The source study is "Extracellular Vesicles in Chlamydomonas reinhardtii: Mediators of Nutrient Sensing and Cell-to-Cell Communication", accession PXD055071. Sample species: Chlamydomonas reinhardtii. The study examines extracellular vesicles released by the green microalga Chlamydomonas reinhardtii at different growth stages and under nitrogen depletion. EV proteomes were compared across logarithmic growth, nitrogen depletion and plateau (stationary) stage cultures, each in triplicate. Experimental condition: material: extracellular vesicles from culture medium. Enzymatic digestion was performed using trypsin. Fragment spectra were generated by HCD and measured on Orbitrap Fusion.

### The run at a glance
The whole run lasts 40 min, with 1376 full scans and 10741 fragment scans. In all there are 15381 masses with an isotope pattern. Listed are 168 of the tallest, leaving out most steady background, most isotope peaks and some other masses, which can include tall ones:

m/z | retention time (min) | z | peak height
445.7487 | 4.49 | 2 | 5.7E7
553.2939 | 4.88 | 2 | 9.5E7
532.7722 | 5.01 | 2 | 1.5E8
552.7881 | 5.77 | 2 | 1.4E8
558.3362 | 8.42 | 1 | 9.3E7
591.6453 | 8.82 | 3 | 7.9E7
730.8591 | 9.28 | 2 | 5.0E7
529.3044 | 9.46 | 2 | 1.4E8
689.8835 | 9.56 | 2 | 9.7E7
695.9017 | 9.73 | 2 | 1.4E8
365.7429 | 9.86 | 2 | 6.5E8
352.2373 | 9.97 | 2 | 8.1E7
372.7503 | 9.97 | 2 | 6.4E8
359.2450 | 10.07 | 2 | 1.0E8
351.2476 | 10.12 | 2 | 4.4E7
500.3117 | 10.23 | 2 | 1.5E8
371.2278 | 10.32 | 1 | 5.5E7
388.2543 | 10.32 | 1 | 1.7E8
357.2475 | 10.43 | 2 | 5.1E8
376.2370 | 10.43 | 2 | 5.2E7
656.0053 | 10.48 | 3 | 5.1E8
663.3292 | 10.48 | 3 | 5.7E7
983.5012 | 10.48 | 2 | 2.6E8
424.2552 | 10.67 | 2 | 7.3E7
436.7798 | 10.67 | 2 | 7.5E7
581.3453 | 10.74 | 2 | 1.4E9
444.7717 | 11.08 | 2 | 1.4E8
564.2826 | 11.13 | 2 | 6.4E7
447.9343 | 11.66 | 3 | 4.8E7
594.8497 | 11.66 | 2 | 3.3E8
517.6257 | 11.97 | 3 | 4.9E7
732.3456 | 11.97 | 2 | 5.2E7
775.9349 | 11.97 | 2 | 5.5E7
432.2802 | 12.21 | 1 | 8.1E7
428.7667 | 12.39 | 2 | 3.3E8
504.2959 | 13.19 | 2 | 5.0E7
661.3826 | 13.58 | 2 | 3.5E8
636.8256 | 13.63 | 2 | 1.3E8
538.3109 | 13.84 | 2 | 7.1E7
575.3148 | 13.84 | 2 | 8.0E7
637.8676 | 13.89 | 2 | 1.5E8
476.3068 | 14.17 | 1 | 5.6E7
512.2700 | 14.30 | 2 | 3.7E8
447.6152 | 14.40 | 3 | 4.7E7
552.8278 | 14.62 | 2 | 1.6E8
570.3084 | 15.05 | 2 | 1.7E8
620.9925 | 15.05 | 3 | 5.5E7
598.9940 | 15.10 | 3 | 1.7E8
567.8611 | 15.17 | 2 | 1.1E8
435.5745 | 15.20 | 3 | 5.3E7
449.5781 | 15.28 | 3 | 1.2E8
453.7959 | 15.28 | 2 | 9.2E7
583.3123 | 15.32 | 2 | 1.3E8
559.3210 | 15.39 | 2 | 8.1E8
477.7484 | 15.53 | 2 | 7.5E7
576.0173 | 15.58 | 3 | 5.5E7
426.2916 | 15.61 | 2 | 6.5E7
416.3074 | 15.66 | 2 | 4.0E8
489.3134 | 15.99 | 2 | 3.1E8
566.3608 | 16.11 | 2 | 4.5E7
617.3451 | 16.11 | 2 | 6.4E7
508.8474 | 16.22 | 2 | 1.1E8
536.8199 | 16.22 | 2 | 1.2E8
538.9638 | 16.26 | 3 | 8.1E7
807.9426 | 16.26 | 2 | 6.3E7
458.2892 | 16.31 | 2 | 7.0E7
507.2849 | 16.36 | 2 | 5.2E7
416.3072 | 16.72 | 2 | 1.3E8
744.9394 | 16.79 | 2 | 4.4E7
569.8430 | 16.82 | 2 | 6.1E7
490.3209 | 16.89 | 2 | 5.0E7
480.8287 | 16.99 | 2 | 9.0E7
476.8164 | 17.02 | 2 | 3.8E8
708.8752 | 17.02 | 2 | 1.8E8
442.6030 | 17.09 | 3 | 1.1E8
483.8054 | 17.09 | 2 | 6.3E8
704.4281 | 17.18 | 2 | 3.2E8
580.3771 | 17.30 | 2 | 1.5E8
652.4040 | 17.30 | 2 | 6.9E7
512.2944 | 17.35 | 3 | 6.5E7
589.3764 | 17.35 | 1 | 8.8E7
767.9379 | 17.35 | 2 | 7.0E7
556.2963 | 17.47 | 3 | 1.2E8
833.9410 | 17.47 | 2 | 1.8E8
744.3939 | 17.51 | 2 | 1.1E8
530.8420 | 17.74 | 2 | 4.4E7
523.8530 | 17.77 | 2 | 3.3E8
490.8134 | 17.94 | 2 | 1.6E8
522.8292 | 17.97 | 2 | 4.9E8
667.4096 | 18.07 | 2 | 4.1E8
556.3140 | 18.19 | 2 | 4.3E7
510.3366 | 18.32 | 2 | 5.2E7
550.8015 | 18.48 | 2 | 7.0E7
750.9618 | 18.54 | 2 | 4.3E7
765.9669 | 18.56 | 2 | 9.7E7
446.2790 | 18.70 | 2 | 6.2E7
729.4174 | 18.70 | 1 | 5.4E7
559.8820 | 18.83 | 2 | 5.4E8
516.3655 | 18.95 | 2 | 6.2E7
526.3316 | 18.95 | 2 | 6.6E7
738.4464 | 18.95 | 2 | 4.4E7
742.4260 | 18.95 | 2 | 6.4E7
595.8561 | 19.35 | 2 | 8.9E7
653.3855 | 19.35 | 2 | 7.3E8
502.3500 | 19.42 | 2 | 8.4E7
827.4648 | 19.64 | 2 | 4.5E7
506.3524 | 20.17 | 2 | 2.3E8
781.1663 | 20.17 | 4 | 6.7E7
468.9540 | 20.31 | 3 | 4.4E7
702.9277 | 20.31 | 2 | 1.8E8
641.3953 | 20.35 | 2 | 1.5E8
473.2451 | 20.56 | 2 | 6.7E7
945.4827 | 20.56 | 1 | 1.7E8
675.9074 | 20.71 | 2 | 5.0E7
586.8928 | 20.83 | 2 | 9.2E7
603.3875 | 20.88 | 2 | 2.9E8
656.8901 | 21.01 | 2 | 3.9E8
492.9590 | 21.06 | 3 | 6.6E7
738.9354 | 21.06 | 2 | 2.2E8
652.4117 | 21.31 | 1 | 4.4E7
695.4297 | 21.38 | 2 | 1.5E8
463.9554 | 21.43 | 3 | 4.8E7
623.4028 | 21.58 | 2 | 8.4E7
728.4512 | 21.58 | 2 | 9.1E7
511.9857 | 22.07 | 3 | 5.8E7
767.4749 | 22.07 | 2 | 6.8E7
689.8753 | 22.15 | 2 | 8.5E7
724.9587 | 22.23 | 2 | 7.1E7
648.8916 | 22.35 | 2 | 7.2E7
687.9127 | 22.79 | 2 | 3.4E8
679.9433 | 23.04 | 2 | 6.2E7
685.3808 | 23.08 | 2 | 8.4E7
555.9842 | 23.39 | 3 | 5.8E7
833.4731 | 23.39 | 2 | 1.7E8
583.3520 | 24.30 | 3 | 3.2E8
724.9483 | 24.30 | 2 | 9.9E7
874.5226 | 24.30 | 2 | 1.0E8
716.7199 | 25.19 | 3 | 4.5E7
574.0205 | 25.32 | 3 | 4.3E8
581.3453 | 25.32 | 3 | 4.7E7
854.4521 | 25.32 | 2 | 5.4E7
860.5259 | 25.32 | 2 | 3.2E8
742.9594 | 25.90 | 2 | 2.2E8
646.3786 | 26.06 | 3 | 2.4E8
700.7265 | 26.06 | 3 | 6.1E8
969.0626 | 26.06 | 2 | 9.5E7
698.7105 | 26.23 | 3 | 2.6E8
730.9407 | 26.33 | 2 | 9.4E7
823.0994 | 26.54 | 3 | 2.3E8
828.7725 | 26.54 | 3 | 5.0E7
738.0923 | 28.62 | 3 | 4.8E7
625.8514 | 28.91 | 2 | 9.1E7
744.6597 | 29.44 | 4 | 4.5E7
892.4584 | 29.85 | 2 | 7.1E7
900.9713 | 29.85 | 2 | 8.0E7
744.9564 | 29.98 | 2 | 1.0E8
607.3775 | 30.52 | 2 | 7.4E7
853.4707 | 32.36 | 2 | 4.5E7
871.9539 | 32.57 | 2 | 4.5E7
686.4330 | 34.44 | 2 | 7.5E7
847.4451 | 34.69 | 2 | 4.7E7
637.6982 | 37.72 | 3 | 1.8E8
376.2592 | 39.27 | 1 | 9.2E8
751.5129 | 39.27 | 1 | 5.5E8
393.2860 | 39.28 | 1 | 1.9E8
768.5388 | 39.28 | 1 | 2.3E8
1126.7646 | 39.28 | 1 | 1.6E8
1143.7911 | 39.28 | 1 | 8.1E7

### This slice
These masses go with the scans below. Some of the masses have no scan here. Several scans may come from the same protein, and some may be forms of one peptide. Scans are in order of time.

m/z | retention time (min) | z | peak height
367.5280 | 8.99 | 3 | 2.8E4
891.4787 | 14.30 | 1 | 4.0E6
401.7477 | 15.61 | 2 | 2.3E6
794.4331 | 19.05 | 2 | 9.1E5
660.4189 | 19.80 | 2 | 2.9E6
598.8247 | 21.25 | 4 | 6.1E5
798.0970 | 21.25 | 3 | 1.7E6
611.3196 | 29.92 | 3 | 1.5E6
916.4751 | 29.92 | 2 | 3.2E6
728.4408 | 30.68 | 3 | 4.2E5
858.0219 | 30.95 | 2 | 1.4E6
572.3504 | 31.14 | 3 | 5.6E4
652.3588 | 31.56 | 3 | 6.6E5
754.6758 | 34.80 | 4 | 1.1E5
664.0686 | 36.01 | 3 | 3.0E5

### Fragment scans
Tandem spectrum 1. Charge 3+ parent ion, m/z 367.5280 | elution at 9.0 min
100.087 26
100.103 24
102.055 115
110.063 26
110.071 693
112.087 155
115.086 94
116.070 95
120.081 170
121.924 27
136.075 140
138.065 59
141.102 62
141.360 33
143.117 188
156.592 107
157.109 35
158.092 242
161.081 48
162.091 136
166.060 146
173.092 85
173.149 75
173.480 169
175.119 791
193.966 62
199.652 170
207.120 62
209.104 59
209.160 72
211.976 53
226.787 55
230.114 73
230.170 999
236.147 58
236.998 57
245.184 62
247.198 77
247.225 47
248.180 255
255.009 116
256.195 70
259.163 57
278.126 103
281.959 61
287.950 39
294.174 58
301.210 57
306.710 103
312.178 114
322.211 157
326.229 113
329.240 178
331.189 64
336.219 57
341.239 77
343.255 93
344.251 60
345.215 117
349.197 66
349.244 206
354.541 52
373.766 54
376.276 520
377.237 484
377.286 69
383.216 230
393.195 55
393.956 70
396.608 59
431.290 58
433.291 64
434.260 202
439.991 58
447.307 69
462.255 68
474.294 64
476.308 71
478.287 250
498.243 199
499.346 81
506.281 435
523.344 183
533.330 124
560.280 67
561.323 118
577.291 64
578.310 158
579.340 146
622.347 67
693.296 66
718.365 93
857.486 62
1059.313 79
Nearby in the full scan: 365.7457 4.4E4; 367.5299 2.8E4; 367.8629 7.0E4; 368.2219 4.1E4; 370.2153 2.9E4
Labelled peaks: 175.119 (y1 +R), 312.178 (y2 +H), 156.592 (y2++), 383.216 (y3 +A), 498.243 (y4 +D), 377.237 (b1 +[+229.1629]-F), 506.281 (b2 +E), 718.365 (b4 +PD), 157.109 (y1-H2O), 158.092 (y1-NH3), 349.244 (a1), 478.287 (a2), 102.055 (E immonium), 110.071 (H immonium), 112.087 (R-NH3 immonium), 120.081 (F immonium), 230.170 (intact tag)
Match: [+229.1629]-FEPDAHR (very likely)

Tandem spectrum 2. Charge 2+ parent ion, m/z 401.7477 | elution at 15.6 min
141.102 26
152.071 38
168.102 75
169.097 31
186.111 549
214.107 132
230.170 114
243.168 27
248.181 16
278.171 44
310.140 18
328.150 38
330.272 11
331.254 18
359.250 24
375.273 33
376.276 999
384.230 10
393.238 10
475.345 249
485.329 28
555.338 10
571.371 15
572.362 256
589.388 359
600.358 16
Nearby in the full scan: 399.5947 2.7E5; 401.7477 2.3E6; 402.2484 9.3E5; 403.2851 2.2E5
Labelled peaks: no ion series assigned
Match: no reliable match

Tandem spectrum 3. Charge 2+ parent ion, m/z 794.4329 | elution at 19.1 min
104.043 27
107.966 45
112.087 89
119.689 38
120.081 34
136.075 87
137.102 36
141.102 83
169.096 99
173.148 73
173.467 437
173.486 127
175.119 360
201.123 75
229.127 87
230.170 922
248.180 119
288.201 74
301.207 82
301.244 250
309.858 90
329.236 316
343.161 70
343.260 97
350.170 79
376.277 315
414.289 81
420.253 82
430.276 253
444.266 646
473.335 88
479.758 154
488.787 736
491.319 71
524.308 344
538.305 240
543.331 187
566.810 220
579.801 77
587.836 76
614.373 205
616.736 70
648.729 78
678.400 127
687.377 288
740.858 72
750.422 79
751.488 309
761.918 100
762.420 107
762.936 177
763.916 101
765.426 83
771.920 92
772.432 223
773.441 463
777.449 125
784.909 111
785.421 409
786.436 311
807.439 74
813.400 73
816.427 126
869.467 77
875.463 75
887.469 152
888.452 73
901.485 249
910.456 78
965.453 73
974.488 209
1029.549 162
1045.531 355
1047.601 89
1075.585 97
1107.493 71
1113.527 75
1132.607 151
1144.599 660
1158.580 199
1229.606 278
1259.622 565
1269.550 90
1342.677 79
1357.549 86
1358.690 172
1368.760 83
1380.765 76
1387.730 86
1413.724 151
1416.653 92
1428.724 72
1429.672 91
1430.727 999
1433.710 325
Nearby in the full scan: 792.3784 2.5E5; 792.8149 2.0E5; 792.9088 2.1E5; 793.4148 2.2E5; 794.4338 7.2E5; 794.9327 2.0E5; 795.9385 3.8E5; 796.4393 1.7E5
Labelled peaks: 175.119 (y1 +R), 430.276 (y4 +AIA), 687.377 (y7 +GAE), 816.427 (y8 +E), 887.469 (y9 +A), 974.488 (y10 +S), 1045.531 (y11 +A), 1144.599 (y12 +V), 1259.622 (y13 +D), 329.236 (b1 +[+229.1629]-V), 444.266 (b2 +D), 543.331 (b3 +V), 614.373 (b4 +A), 772.432 (b6 +SA), 901.485 (b7 +E), 1029.549 (b9 +GA), 1158.580 (b10 +E), 1229.606 (b11 +A), 1413.724 (b13 +IA), 229.127 (y2-NH3), 301.244 (a1), 785.421 (p-H2O++), 112.087 (R-NH3 immonium), 230.170 (intact tag)
Match: [+229.1629]-VDVASAEGAEAIAR (near certain)

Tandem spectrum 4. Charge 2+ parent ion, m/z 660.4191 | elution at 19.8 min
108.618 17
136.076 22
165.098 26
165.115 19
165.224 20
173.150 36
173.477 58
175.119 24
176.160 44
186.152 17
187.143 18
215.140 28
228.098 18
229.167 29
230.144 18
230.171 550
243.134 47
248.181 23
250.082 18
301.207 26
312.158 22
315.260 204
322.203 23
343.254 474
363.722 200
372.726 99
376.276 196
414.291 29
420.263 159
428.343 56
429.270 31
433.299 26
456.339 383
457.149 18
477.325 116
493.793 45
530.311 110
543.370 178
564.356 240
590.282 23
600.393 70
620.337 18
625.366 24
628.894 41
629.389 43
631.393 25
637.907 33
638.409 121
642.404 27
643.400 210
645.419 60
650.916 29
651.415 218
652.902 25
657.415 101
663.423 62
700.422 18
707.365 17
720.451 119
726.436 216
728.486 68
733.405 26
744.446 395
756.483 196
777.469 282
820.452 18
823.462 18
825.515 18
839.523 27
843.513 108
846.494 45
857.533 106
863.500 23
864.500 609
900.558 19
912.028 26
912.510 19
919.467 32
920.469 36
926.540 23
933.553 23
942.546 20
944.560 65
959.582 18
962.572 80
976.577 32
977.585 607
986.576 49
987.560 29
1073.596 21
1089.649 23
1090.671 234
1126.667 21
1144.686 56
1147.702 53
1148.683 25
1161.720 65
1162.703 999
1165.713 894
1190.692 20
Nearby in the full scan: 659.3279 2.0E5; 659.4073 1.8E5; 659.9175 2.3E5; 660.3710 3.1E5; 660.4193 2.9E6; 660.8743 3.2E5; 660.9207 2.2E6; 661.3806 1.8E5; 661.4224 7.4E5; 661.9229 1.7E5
Labelled peaks: 376.276 (y1 +K[+229.1629]), 477.325 (y2 +T), 564.356 (y3 +S), 663.423 (y4 +V), 720.451 (y5 +G), 777.469 (y6 +G), 864.500 (y7 +S), 977.585 (y8 +L), 343.254 (b1 +[+229.1629]-L), 456.339 (b2 +L), 543.370 (b3 +S), 600.393 (b4 +G), 657.415 (b5 +G), 756.483 (b6 +V), 843.513 (b7 +S), 944.560 (b8 +T), 645.419 (y4-H2O), 846.494 (y7-H2O), 959.582 (y8-H2O), 315.260 (a1), 428.343 (a2), 728.486 (a6), 651.415 (p-H2O++), 230.171 (intact tag)
Match: [+229.1629]-LLSGGVSTK[+229.1629] (near certain)

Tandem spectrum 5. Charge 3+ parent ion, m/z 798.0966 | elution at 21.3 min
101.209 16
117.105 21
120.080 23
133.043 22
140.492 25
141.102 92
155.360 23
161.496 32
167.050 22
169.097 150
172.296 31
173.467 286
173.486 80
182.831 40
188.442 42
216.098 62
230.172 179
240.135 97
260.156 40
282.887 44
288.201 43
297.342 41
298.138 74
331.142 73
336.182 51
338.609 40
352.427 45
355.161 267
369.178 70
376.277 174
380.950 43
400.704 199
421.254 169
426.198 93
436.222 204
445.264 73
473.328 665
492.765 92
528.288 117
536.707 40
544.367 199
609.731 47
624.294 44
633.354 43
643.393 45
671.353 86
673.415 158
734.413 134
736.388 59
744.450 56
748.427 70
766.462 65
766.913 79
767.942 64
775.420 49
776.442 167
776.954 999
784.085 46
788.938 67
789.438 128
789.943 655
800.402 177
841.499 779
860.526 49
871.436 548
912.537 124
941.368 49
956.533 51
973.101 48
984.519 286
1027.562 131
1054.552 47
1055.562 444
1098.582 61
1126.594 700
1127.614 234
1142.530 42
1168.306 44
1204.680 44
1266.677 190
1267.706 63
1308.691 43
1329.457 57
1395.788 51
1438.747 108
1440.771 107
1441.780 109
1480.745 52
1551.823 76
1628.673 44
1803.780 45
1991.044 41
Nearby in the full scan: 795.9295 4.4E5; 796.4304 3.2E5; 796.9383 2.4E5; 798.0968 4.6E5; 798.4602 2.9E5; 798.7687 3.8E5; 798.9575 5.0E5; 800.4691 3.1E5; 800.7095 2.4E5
Labelled peaks: 376.277 (y1 +K[+229.1629]), 473.328 (y2 +P), 544.367 (y3 +A), 673.415 (y4 +E), 744.450 (y5 +A), 841.499 (y6 +P), 421.254 (y6++), 912.537 (y7 +A), 1027.562 (y8 +D), 1266.677 (y11 +PAA), 445.264 (b2 +[+229.1629]-TN), 671.353 (b4 +PE), 800.402 (b5 +E), 871.436 (b6 +A), 984.519 (b7 +I), 1055.562 (b8 +A), 1126.594 (b9 +A), 1480.745 (b13), 956.533 (a7), 141.102 (int(AP-CO)), 169.097 (int(AP)), 240.135 (int(AAP)), 298.138 (int(PAE)), 355.161 (int(PAAD)), 369.178 (int(APAE)), 426.198 (int(PAADA)), 230.172 (intact tag)
Match: [+229.1629]-TNPEEAIAAPAADAPAEAPK[+229.1629] (near certain)

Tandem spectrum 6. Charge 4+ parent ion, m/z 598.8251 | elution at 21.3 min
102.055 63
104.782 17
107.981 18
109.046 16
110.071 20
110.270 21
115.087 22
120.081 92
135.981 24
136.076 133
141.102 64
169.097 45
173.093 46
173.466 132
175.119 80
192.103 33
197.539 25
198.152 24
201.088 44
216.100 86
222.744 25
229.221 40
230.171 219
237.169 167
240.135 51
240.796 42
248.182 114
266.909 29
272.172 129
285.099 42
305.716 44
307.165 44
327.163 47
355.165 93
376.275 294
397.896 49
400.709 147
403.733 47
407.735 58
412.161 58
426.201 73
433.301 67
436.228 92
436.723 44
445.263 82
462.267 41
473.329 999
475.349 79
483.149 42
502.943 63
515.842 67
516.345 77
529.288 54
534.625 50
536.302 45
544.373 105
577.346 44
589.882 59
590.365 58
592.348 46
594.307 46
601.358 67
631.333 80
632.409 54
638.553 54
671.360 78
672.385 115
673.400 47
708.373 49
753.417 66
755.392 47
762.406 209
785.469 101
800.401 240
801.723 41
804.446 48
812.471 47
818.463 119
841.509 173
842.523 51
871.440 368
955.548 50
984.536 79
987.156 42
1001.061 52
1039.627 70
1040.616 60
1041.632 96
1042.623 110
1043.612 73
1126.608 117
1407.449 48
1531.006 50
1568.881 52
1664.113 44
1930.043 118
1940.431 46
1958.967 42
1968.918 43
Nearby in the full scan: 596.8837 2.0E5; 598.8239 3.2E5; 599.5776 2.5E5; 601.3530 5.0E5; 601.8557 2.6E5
The same neutral mass as scan 5, in a different charge state and at about the same time. The peaks in common include scan 5's b6, b7, b9, y1, y2, y3, y4 and y6.
Labelled peaks: 376.275 (y1 +K[+229.1629]), 473.329 (y2 +P), 237.169 (y2++), 544.373 (y3 +A), 673.400 (y4 +E), 841.509 (y6 +PA), 445.263 (b2 +[+229.1629]-TN), 671.360 (b4 +PE), 800.401 (b5 +E), 871.440 (b6 +A), 984.536 (b7 +I), 1126.608 (b9 +AA), 1930.043 (y18-H2O), 240.135 (int(AAP)), 355.165 (int(PAAD)), 426.201 (int(PAADA)), 102.055 (E immonium), 230.171 (intact tag)
Match: [+229.1629]-TNPEEAIAAPAADAPAEAPK[+229.1629] (near certain)

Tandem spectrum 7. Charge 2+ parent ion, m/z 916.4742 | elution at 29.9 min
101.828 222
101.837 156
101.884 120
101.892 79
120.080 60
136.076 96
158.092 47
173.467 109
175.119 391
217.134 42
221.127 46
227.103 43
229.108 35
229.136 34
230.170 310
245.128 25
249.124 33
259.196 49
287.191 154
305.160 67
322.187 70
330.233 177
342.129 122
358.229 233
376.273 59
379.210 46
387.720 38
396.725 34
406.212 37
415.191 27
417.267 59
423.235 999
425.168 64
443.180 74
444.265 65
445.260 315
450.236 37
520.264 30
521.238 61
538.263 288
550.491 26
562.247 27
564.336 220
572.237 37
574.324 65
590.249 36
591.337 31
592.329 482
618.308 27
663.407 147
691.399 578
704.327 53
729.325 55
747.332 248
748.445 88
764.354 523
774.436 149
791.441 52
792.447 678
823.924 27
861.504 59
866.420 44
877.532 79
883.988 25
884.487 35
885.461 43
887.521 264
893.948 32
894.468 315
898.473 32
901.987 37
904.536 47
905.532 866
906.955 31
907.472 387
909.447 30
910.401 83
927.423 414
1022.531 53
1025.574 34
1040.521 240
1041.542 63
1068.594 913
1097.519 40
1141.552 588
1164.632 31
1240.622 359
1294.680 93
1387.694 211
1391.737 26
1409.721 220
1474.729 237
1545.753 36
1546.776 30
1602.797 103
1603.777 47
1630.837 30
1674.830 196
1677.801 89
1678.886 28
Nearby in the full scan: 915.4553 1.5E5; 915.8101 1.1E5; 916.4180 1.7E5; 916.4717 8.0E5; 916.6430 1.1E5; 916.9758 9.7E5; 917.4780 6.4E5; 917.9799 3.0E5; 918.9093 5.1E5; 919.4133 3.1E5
Labelled peaks: 175.119 (y1 +R), 322.187 (y2 +F), 423.235 (y3 +T), 538.263 (y4 +D), 764.354 (y6 +PE), 927.423 (y7 +Y), 1141.552 (y9 +TL), 1240.622 (y10 +V), 1387.694 (y11 +F), 1474.729 (y12 +S), 1545.753 (y13 +A), 287.191 (b1 +[+229.1629]-G), 358.229 (b2 +A), 445.260 (b3 +S), 592.329 (b4 +F), 691.399 (b5 +V), 792.447 (b6 +T), 905.532 (b7 +L), 1068.594 (b8 +Y), 1294.680 (b10 +PE), 1409.721 (b11 +D), 158.092 (y1-NH3), 305.160 (y2-NH3), 406.212 (y3-NH3), 521.238 (y4-NH3), 747.332 (y6-NH3), 910.401 (y7-NH3), 574.324 (b4-H2O), 774.436 (b6-H2O), 887.521 (b7-H2O), 259.196 (a1), 330.233 (a2), 417.267 (a3), 564.336 (a4), 663.407 (a5), 877.532 (a7), 907.472 (p-H2O++), 221.127 (int(TF-CO)), 227.103 (int(PE)), 249.124 (int(TF)), 342.129 (int(PED)), 443.180 (int(PEDT)), 590.249 (int(PEDTF)), 120.080 (F immonium), 136.076 (Y immonium), 230.170 (intact tag)
Match: [+229.1629]-GASFVTLYPEDTFR (near certain)

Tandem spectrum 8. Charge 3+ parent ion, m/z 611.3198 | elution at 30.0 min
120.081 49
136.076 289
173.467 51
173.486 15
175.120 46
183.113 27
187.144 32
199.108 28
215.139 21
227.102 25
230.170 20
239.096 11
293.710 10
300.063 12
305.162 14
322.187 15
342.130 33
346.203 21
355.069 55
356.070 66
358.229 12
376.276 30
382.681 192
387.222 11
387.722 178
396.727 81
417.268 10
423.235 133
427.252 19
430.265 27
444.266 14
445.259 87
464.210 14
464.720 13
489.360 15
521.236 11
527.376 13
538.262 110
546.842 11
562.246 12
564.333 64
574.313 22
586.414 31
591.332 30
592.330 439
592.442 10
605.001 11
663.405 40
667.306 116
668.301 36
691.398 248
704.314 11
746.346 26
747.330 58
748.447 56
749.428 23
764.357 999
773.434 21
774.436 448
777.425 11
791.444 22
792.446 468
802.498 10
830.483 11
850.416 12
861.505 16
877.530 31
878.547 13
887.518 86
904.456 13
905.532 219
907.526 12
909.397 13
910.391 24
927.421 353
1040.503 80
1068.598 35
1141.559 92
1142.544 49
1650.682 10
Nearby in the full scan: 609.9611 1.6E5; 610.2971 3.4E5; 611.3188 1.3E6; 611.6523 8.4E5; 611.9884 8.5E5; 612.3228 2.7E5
The same neutral mass as scan 7, in a different charge state and at about the same time. Recurring here: scan 7's b8, y1, y2, y3, y4, y6, y7 and y9.
Labelled peaks: 175.120 (y1 +R), 322.187 (y2 +F), 423.235 (y3 +T), 538.262 (y4 +D), 667.306 (y5 +E), 764.357 (y6 +P), 382.681 (y6++), 927.421 (y7 +Y), 464.210 (y7++), 1040.503 (y8 +L), 1141.559 (y9 +T), 358.229 (b2 +[+229.1629]-GA), 445.259 (b3 +S), 592.330 (b4 +F), 691.398 (b5 +V), 792.446 (b6 +T), 905.532 (b7 +L), 1068.598 (b8 +Y), 305.162 (y2-NH3), 521.236 (y4-NH3), 746.346 (y6-H2O), 747.330 (y6-NH3), 910.391 (y7-NH3), 427.252 (b3-H2O), 574.313 (b4-H2O), 774.436 (b6-H2O), 887.518 (b7-H2O), 417.268 (a3), 564.333 (a4), 663.405 (a5), 877.530 (a7), 187.144 (int(TL-CO)), 199.108 (int(PE-CO)), 215.139 (int(TL)), 227.102 (int(PE)), 342.130 (int(PED)), 120.081 (F immonium), 136.076 (Y immonium), 230.170 (intact tag)
Match: [+229.1629]-GASFVTLYPEDTFR (near certain)

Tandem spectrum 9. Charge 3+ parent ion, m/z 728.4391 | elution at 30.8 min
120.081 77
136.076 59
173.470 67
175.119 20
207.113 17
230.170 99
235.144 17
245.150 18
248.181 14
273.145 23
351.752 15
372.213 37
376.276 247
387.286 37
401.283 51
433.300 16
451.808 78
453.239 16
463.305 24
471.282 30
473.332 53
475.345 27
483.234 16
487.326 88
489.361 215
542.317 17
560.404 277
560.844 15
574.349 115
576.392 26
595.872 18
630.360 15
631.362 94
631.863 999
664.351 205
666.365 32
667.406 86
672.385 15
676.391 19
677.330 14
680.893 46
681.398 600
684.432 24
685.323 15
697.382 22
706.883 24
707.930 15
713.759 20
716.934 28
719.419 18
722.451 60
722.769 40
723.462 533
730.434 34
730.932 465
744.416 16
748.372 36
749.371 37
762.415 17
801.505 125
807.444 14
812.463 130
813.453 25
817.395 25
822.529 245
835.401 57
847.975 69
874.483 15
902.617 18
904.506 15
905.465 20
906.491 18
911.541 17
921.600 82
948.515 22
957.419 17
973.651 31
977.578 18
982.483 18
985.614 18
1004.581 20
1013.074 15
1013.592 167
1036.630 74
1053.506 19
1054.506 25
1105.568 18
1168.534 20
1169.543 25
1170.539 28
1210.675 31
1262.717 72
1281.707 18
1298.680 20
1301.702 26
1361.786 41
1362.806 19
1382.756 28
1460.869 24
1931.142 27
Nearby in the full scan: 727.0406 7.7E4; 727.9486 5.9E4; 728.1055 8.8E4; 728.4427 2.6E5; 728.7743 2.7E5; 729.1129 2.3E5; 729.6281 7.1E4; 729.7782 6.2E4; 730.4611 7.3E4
Labelled peaks: 376.276 (y1 +K[+229.1629]), 489.361 (y2 +L), 723.462 (y4 +YA), 822.529 (y5 +V), 921.600 (y6 +V), 1036.630 (y7 +D), 574.349 (b6++), 1262.717 (b7 +D), 631.863 (b7++), 1361.786 (b8 +V), 681.398 (b8++), 1460.869 (b9 +V), 730.932 (b9++), 812.463 (b10++ +Y), 847.975 (b11++ +A), 722.769 (p-NH3+++), 136.076 (Y immonium), 230.170 (intact tag)
Match: [+229.1629]-K[+229.1629]TVTAM[+57.0215]DVVYALK[+229.1629] (likely)

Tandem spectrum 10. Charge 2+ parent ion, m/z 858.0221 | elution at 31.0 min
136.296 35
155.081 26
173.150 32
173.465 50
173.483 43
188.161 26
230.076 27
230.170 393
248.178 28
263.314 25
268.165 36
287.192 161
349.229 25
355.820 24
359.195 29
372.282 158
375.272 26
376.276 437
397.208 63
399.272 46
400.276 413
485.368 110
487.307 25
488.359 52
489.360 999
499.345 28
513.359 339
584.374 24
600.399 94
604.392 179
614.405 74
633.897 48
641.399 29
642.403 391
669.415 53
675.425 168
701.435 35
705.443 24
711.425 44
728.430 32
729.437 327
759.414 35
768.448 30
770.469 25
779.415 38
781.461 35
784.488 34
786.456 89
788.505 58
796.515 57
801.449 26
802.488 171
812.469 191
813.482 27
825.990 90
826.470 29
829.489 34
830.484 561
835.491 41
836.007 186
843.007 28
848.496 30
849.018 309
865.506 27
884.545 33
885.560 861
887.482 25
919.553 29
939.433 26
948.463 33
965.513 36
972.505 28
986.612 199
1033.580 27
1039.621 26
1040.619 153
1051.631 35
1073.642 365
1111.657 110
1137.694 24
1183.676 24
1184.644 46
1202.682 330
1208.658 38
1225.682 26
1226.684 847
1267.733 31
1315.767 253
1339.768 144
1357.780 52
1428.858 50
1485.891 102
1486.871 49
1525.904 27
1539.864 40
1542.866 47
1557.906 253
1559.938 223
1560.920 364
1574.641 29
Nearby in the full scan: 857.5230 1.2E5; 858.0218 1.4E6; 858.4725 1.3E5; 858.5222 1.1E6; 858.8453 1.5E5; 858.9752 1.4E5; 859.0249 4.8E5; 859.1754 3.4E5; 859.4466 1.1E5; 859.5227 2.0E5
Labelled peaks: 376.276 (y1 +K[+229.1629]), 489.360 (y2 +I), 604.392 (y3 +D), 675.425 (y4 +A), 788.505 (y5 +L), 885.560 (y6 +P), 986.612 (y7 +T), 1073.642 (y8 +S), 1202.682 (y9 +E), 1315.767 (y10 +I), 1428.858 (y11 +L), 287.192 (b1 +[+229.1629]-G), 400.276 (b2 +L), 513.359 (b3 +I), 642.403 (b4 +E), 729.437 (b5 +S), 830.484 (b6 +T), 1040.619 (b8 +PL), 1111.657 (b9 +A), 1226.684 (b10 +D), 1339.768 (b11 +I), 711.425 (b5-H2O), 812.469 (b6-H2O), 372.282 (a2), 485.368 (a3), 614.405 (a4), 802.488 (a6), 849.018 (p-H2O++), 397.208 (int(PLAD)), 230.170 (intact tag)
Match: [+229.1629]-GLIESTPLADIK[+229.1629] (near certain)

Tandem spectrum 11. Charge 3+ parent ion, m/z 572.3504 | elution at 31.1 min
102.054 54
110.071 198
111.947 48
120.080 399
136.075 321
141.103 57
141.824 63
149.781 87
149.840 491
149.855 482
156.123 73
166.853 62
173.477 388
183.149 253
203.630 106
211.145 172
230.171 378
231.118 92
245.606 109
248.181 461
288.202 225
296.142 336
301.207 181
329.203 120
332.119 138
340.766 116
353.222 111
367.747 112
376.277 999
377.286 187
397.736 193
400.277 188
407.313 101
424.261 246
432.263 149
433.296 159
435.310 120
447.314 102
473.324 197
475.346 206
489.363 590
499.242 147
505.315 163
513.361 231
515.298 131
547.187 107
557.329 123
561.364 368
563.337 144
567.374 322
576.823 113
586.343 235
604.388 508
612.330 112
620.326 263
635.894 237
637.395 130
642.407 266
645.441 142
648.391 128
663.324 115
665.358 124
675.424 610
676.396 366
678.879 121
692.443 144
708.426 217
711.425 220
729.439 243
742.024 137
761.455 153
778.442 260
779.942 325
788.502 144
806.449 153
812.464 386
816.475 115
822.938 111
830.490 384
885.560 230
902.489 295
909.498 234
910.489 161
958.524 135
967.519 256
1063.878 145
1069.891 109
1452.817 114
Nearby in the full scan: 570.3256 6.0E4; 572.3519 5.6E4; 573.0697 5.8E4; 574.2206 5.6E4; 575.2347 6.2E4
The same neutral mass as scan 10, at another charge and at about the same time. The peaks in common include that scan's b5, b6, y1, y2, y3, y4, y5 and y6.
Labelled peaks: 376.277 (y1 +K[+229.1629]), 489.363 (y2 +I), 604.388 (y3 +D), 675.424 (y4 +A), 788.502 (y5 +L), 885.560 (y6 +P), 400.277 (b2 +[+229.1629]-GL), 513.361 (b3 +I), 642.407 (b4 +E), 729.439 (b5 +S), 830.490 (b6 +T), 711.425 (b5-H2O), 812.464 (b6-H2O), 102.054 (E immonium), 230.171 (intact tag)
Match: [+229.1629]-GLIESTPLADIK[+229.1629] (near certain)

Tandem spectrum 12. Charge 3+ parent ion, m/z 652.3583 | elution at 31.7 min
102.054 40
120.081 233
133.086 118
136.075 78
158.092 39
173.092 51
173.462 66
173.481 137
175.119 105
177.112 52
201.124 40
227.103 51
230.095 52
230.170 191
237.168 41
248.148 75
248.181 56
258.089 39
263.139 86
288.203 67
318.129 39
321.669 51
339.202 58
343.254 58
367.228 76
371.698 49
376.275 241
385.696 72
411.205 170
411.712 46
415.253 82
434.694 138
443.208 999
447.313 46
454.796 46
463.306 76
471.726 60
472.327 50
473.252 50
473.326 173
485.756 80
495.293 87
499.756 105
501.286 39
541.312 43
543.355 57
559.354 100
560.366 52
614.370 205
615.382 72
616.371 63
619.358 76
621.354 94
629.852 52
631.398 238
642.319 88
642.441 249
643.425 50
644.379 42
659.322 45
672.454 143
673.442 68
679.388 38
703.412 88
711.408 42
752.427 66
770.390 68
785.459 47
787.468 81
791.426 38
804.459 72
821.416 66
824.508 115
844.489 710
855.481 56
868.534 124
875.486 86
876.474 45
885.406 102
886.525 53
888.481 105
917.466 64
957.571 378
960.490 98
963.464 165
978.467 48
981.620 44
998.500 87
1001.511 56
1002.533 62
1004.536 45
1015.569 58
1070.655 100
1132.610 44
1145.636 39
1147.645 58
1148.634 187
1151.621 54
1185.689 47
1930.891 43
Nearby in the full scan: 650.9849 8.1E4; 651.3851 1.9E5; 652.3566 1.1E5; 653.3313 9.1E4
Labelled peaks: 175.119 (y1 +R), 472.327 (y4 +LLA), 559.354 (y5 +S), 787.468 (y7 +DL), 844.489 (y8 +G), 957.571 (y9 +I), 1070.655 (y10 +L), 1185.689 (y11 +D), 367.228 (b1 +[+229.1629]-H), 495.293 (b2 +Q), 248.148 (b2++), 642.319 (b3 +M[+15.9949]), 321.669 (b3++), 770.390 (b4 +Q), 385.696 (b4++), 885.406 (b5 +D), 443.208 (b5++), 998.500 (b6 +L), 499.756 (b6++), 158.092 (y1-NH3), 821.416 (b5-CH4SO), 434.694 (b5-NH3++), 230.170 (intact tag)
Match: [+229.1629]-HQM[+15.9949]QDLIGDLSLLAR (near certain)

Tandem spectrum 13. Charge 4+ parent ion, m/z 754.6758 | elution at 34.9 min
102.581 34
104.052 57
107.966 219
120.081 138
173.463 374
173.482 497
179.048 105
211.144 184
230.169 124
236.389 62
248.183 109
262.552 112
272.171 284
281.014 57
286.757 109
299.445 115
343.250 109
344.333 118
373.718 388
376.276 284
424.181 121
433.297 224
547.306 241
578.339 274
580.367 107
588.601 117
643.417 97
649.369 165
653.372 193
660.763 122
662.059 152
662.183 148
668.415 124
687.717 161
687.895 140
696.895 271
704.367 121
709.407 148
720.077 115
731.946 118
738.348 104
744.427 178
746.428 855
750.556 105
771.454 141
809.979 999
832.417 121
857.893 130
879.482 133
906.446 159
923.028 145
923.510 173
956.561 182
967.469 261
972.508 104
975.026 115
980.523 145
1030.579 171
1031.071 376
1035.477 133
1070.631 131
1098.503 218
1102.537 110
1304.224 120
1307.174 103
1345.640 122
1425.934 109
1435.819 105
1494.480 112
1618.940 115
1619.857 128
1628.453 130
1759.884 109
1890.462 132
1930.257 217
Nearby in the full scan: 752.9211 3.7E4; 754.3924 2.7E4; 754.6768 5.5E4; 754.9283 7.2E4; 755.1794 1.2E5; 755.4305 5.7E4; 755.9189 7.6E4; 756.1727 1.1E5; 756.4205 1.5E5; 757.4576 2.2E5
Labelled peaks: 376.276 (y1 +K[+229.1629]), 578.339 (y3 +SD), 649.369 (y4 +A), 746.428 (y5 +P), 373.718 (y5++), 956.561 (y7 +PL), 547.306 (b5++), 653.372 (b7++ +VI), 696.895 (b8++ +S), 1618.940 (b10 +LL), 809.979 (b10++), 923.028 (b12++ +PE), 1030.579 (b14++ +NT), 687.895 (b8-H2O++), 744.427 (b9-H2O++), 120.081 (F immonium), 230.169 (intact tag), 1031.071 (b14++ 13C)
Match: [+229.1629]-EDFK[+229.1629]DVISLLPENTPLPASDK[+229.1629] (near certain)

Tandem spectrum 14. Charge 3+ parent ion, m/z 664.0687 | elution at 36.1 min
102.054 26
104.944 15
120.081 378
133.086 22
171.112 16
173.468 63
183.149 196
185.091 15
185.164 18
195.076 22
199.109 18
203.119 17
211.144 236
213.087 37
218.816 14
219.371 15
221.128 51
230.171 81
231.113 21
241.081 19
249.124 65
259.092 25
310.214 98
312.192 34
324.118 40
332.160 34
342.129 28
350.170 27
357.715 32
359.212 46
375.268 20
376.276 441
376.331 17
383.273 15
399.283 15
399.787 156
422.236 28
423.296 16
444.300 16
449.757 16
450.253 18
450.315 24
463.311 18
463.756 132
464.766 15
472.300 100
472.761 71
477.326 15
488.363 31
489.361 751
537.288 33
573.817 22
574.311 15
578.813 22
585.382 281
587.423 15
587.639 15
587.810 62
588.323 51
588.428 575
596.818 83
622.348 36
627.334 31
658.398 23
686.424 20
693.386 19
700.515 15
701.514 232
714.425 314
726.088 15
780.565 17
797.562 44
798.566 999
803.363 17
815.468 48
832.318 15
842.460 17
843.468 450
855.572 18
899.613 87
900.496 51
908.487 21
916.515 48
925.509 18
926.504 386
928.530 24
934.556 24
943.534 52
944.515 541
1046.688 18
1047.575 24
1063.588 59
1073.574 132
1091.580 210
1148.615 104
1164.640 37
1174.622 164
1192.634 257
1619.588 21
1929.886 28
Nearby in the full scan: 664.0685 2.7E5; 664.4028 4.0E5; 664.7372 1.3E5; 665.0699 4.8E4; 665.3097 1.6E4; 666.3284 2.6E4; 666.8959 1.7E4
Labelled peaks: 376.276 (y1 +K[+229.1629]), 489.361 (y2 +L), 588.428 (y3 +V), 701.514 (y4 +L), 798.566 (y5 +P), 399.787 (y5++), 899.613 (y6 +T), 450.315 (y6++), 1046.688 (y7 +F), 359.212 (b1 +[+229.1629]-E), 472.300 (b2 +L), 585.382 (b3 +I), 714.425 (b4 +E), 843.468 (b5 +E), 944.515 (b6 +T), 1091.580 (b7 +F), 1192.634 (b8 +T), 926.504 (b6-H2O), 1073.574 (b7-H2O), 1174.622 (b8-H2O), 444.300 (a2), 815.468 (a5), 916.515 (a6), 1063.588 (a7), 1164.640 (a8), 658.398 (p-NH3+++), 171.112 (int(TP-CO)), 183.149 (int(PL-CO)), 199.109 (int(TP)), 211.144 (int(PL)), 221.128 (int(TF-CO)), 231.113 (int(TF-H2O)), 241.081 (int(EE-H2O)), 249.124 (int(TF)), 259.092 (int(EE)), 310.214 (int(PLV)), 312.192 (int(TPL)), 332.160 (int(TFT-H2O)), 350.170 (int(TFT)), 423.296 (int(PLVL)), 102.054 (E immonium), 120.081 (F immonium), 230.171 (intact tag)
Match: [+229.1629]-ELIEETFTPLVLK[+229.1629] (near certain)

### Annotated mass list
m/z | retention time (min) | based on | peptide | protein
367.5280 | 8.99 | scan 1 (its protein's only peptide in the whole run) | [+229.1629]-FEPDAHR | Uncharacterized protein (A8HVA6) (rests on one peptide)
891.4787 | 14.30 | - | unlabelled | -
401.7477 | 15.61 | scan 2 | unlabelled | -
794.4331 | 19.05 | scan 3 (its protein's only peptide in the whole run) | [+229.1629]-VDVASAEGAEAIAR | EF-hand domain-containing protein (A0A2K3D481) (rests on one peptide)
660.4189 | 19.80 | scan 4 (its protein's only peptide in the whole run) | [+229.1629]-LLSGGVSTK[+229.1629] | EGF-like domain-containing protein (A0A2K3CWF9) (rests on one peptide)
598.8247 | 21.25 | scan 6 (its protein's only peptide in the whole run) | [+229.1629]-TNPEEAIAAPAADAPAEAPK[+229.1629] | proline--tRNA ligase (A0A2K3D9Q8) (rests on one peptide)
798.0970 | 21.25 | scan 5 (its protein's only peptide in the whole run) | [+229.1629]-TNPEEAIAAPAADAPAEAPK[+229.1629] | proline--tRNA ligase (A0A2K3D9Q8) (rests on one peptide)
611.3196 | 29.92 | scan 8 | [+229.1629]-GASFVTLYPEDTFR | UDP-3-O-acyl-N-acetylglucosamine deacetylase (A0A2K3CSZ9)
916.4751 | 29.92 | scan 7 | [+229.1629]-GASFVTLYPEDTFR | UDP-3-O-acyl-N-acetylglucosamine deacetylase (A0A2K3CSZ9)
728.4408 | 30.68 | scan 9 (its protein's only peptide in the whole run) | [+229.1629]-K[+229.1629]TVTAM[+57.0215]DVVYALK[+229.1629] (uncertain) | H4-I, if the peptide is right (rests on one peptide)
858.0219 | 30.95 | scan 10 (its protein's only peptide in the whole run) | [+229.1629]-GLIESTPLADIK[+229.1629] | DJ-1/PfpI domain-containing protein (A8JFZ4) (rests on one peptide)
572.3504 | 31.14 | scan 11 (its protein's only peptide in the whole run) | [+229.1629]-GLIESTPLADIK[+229.1629] | DJ-1/PfpI domain-containing protein (A8JFZ4) (rests on one peptide)
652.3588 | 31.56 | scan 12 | [+229.1629]-HQM[+15.9949]QDLIGDLSLLAR | UDP-3-O-acyl-N-acetylglucosamine deacetylase (A0A2K3CSZ9)
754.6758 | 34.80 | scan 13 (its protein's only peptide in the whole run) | [+229.1629]-EDFK[+229.1629]DVISLLPENTPLPASDK[+229.1629] | iar1 (rests on one peptide)
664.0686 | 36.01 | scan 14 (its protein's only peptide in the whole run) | [+229.1629]-ELIEETFTPLVLK[+229.1629] | HDS (rests on one peptide)

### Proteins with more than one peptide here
- Scans 7, 8 and 12: 2 peptides of UDP-3-O-acyl-N-acetylglucosamine deacetylase (CHLRE_16g653350v5, A0A2K3CSZ9). These scans cover residues 371-384 and 471-485 of its 609 residues.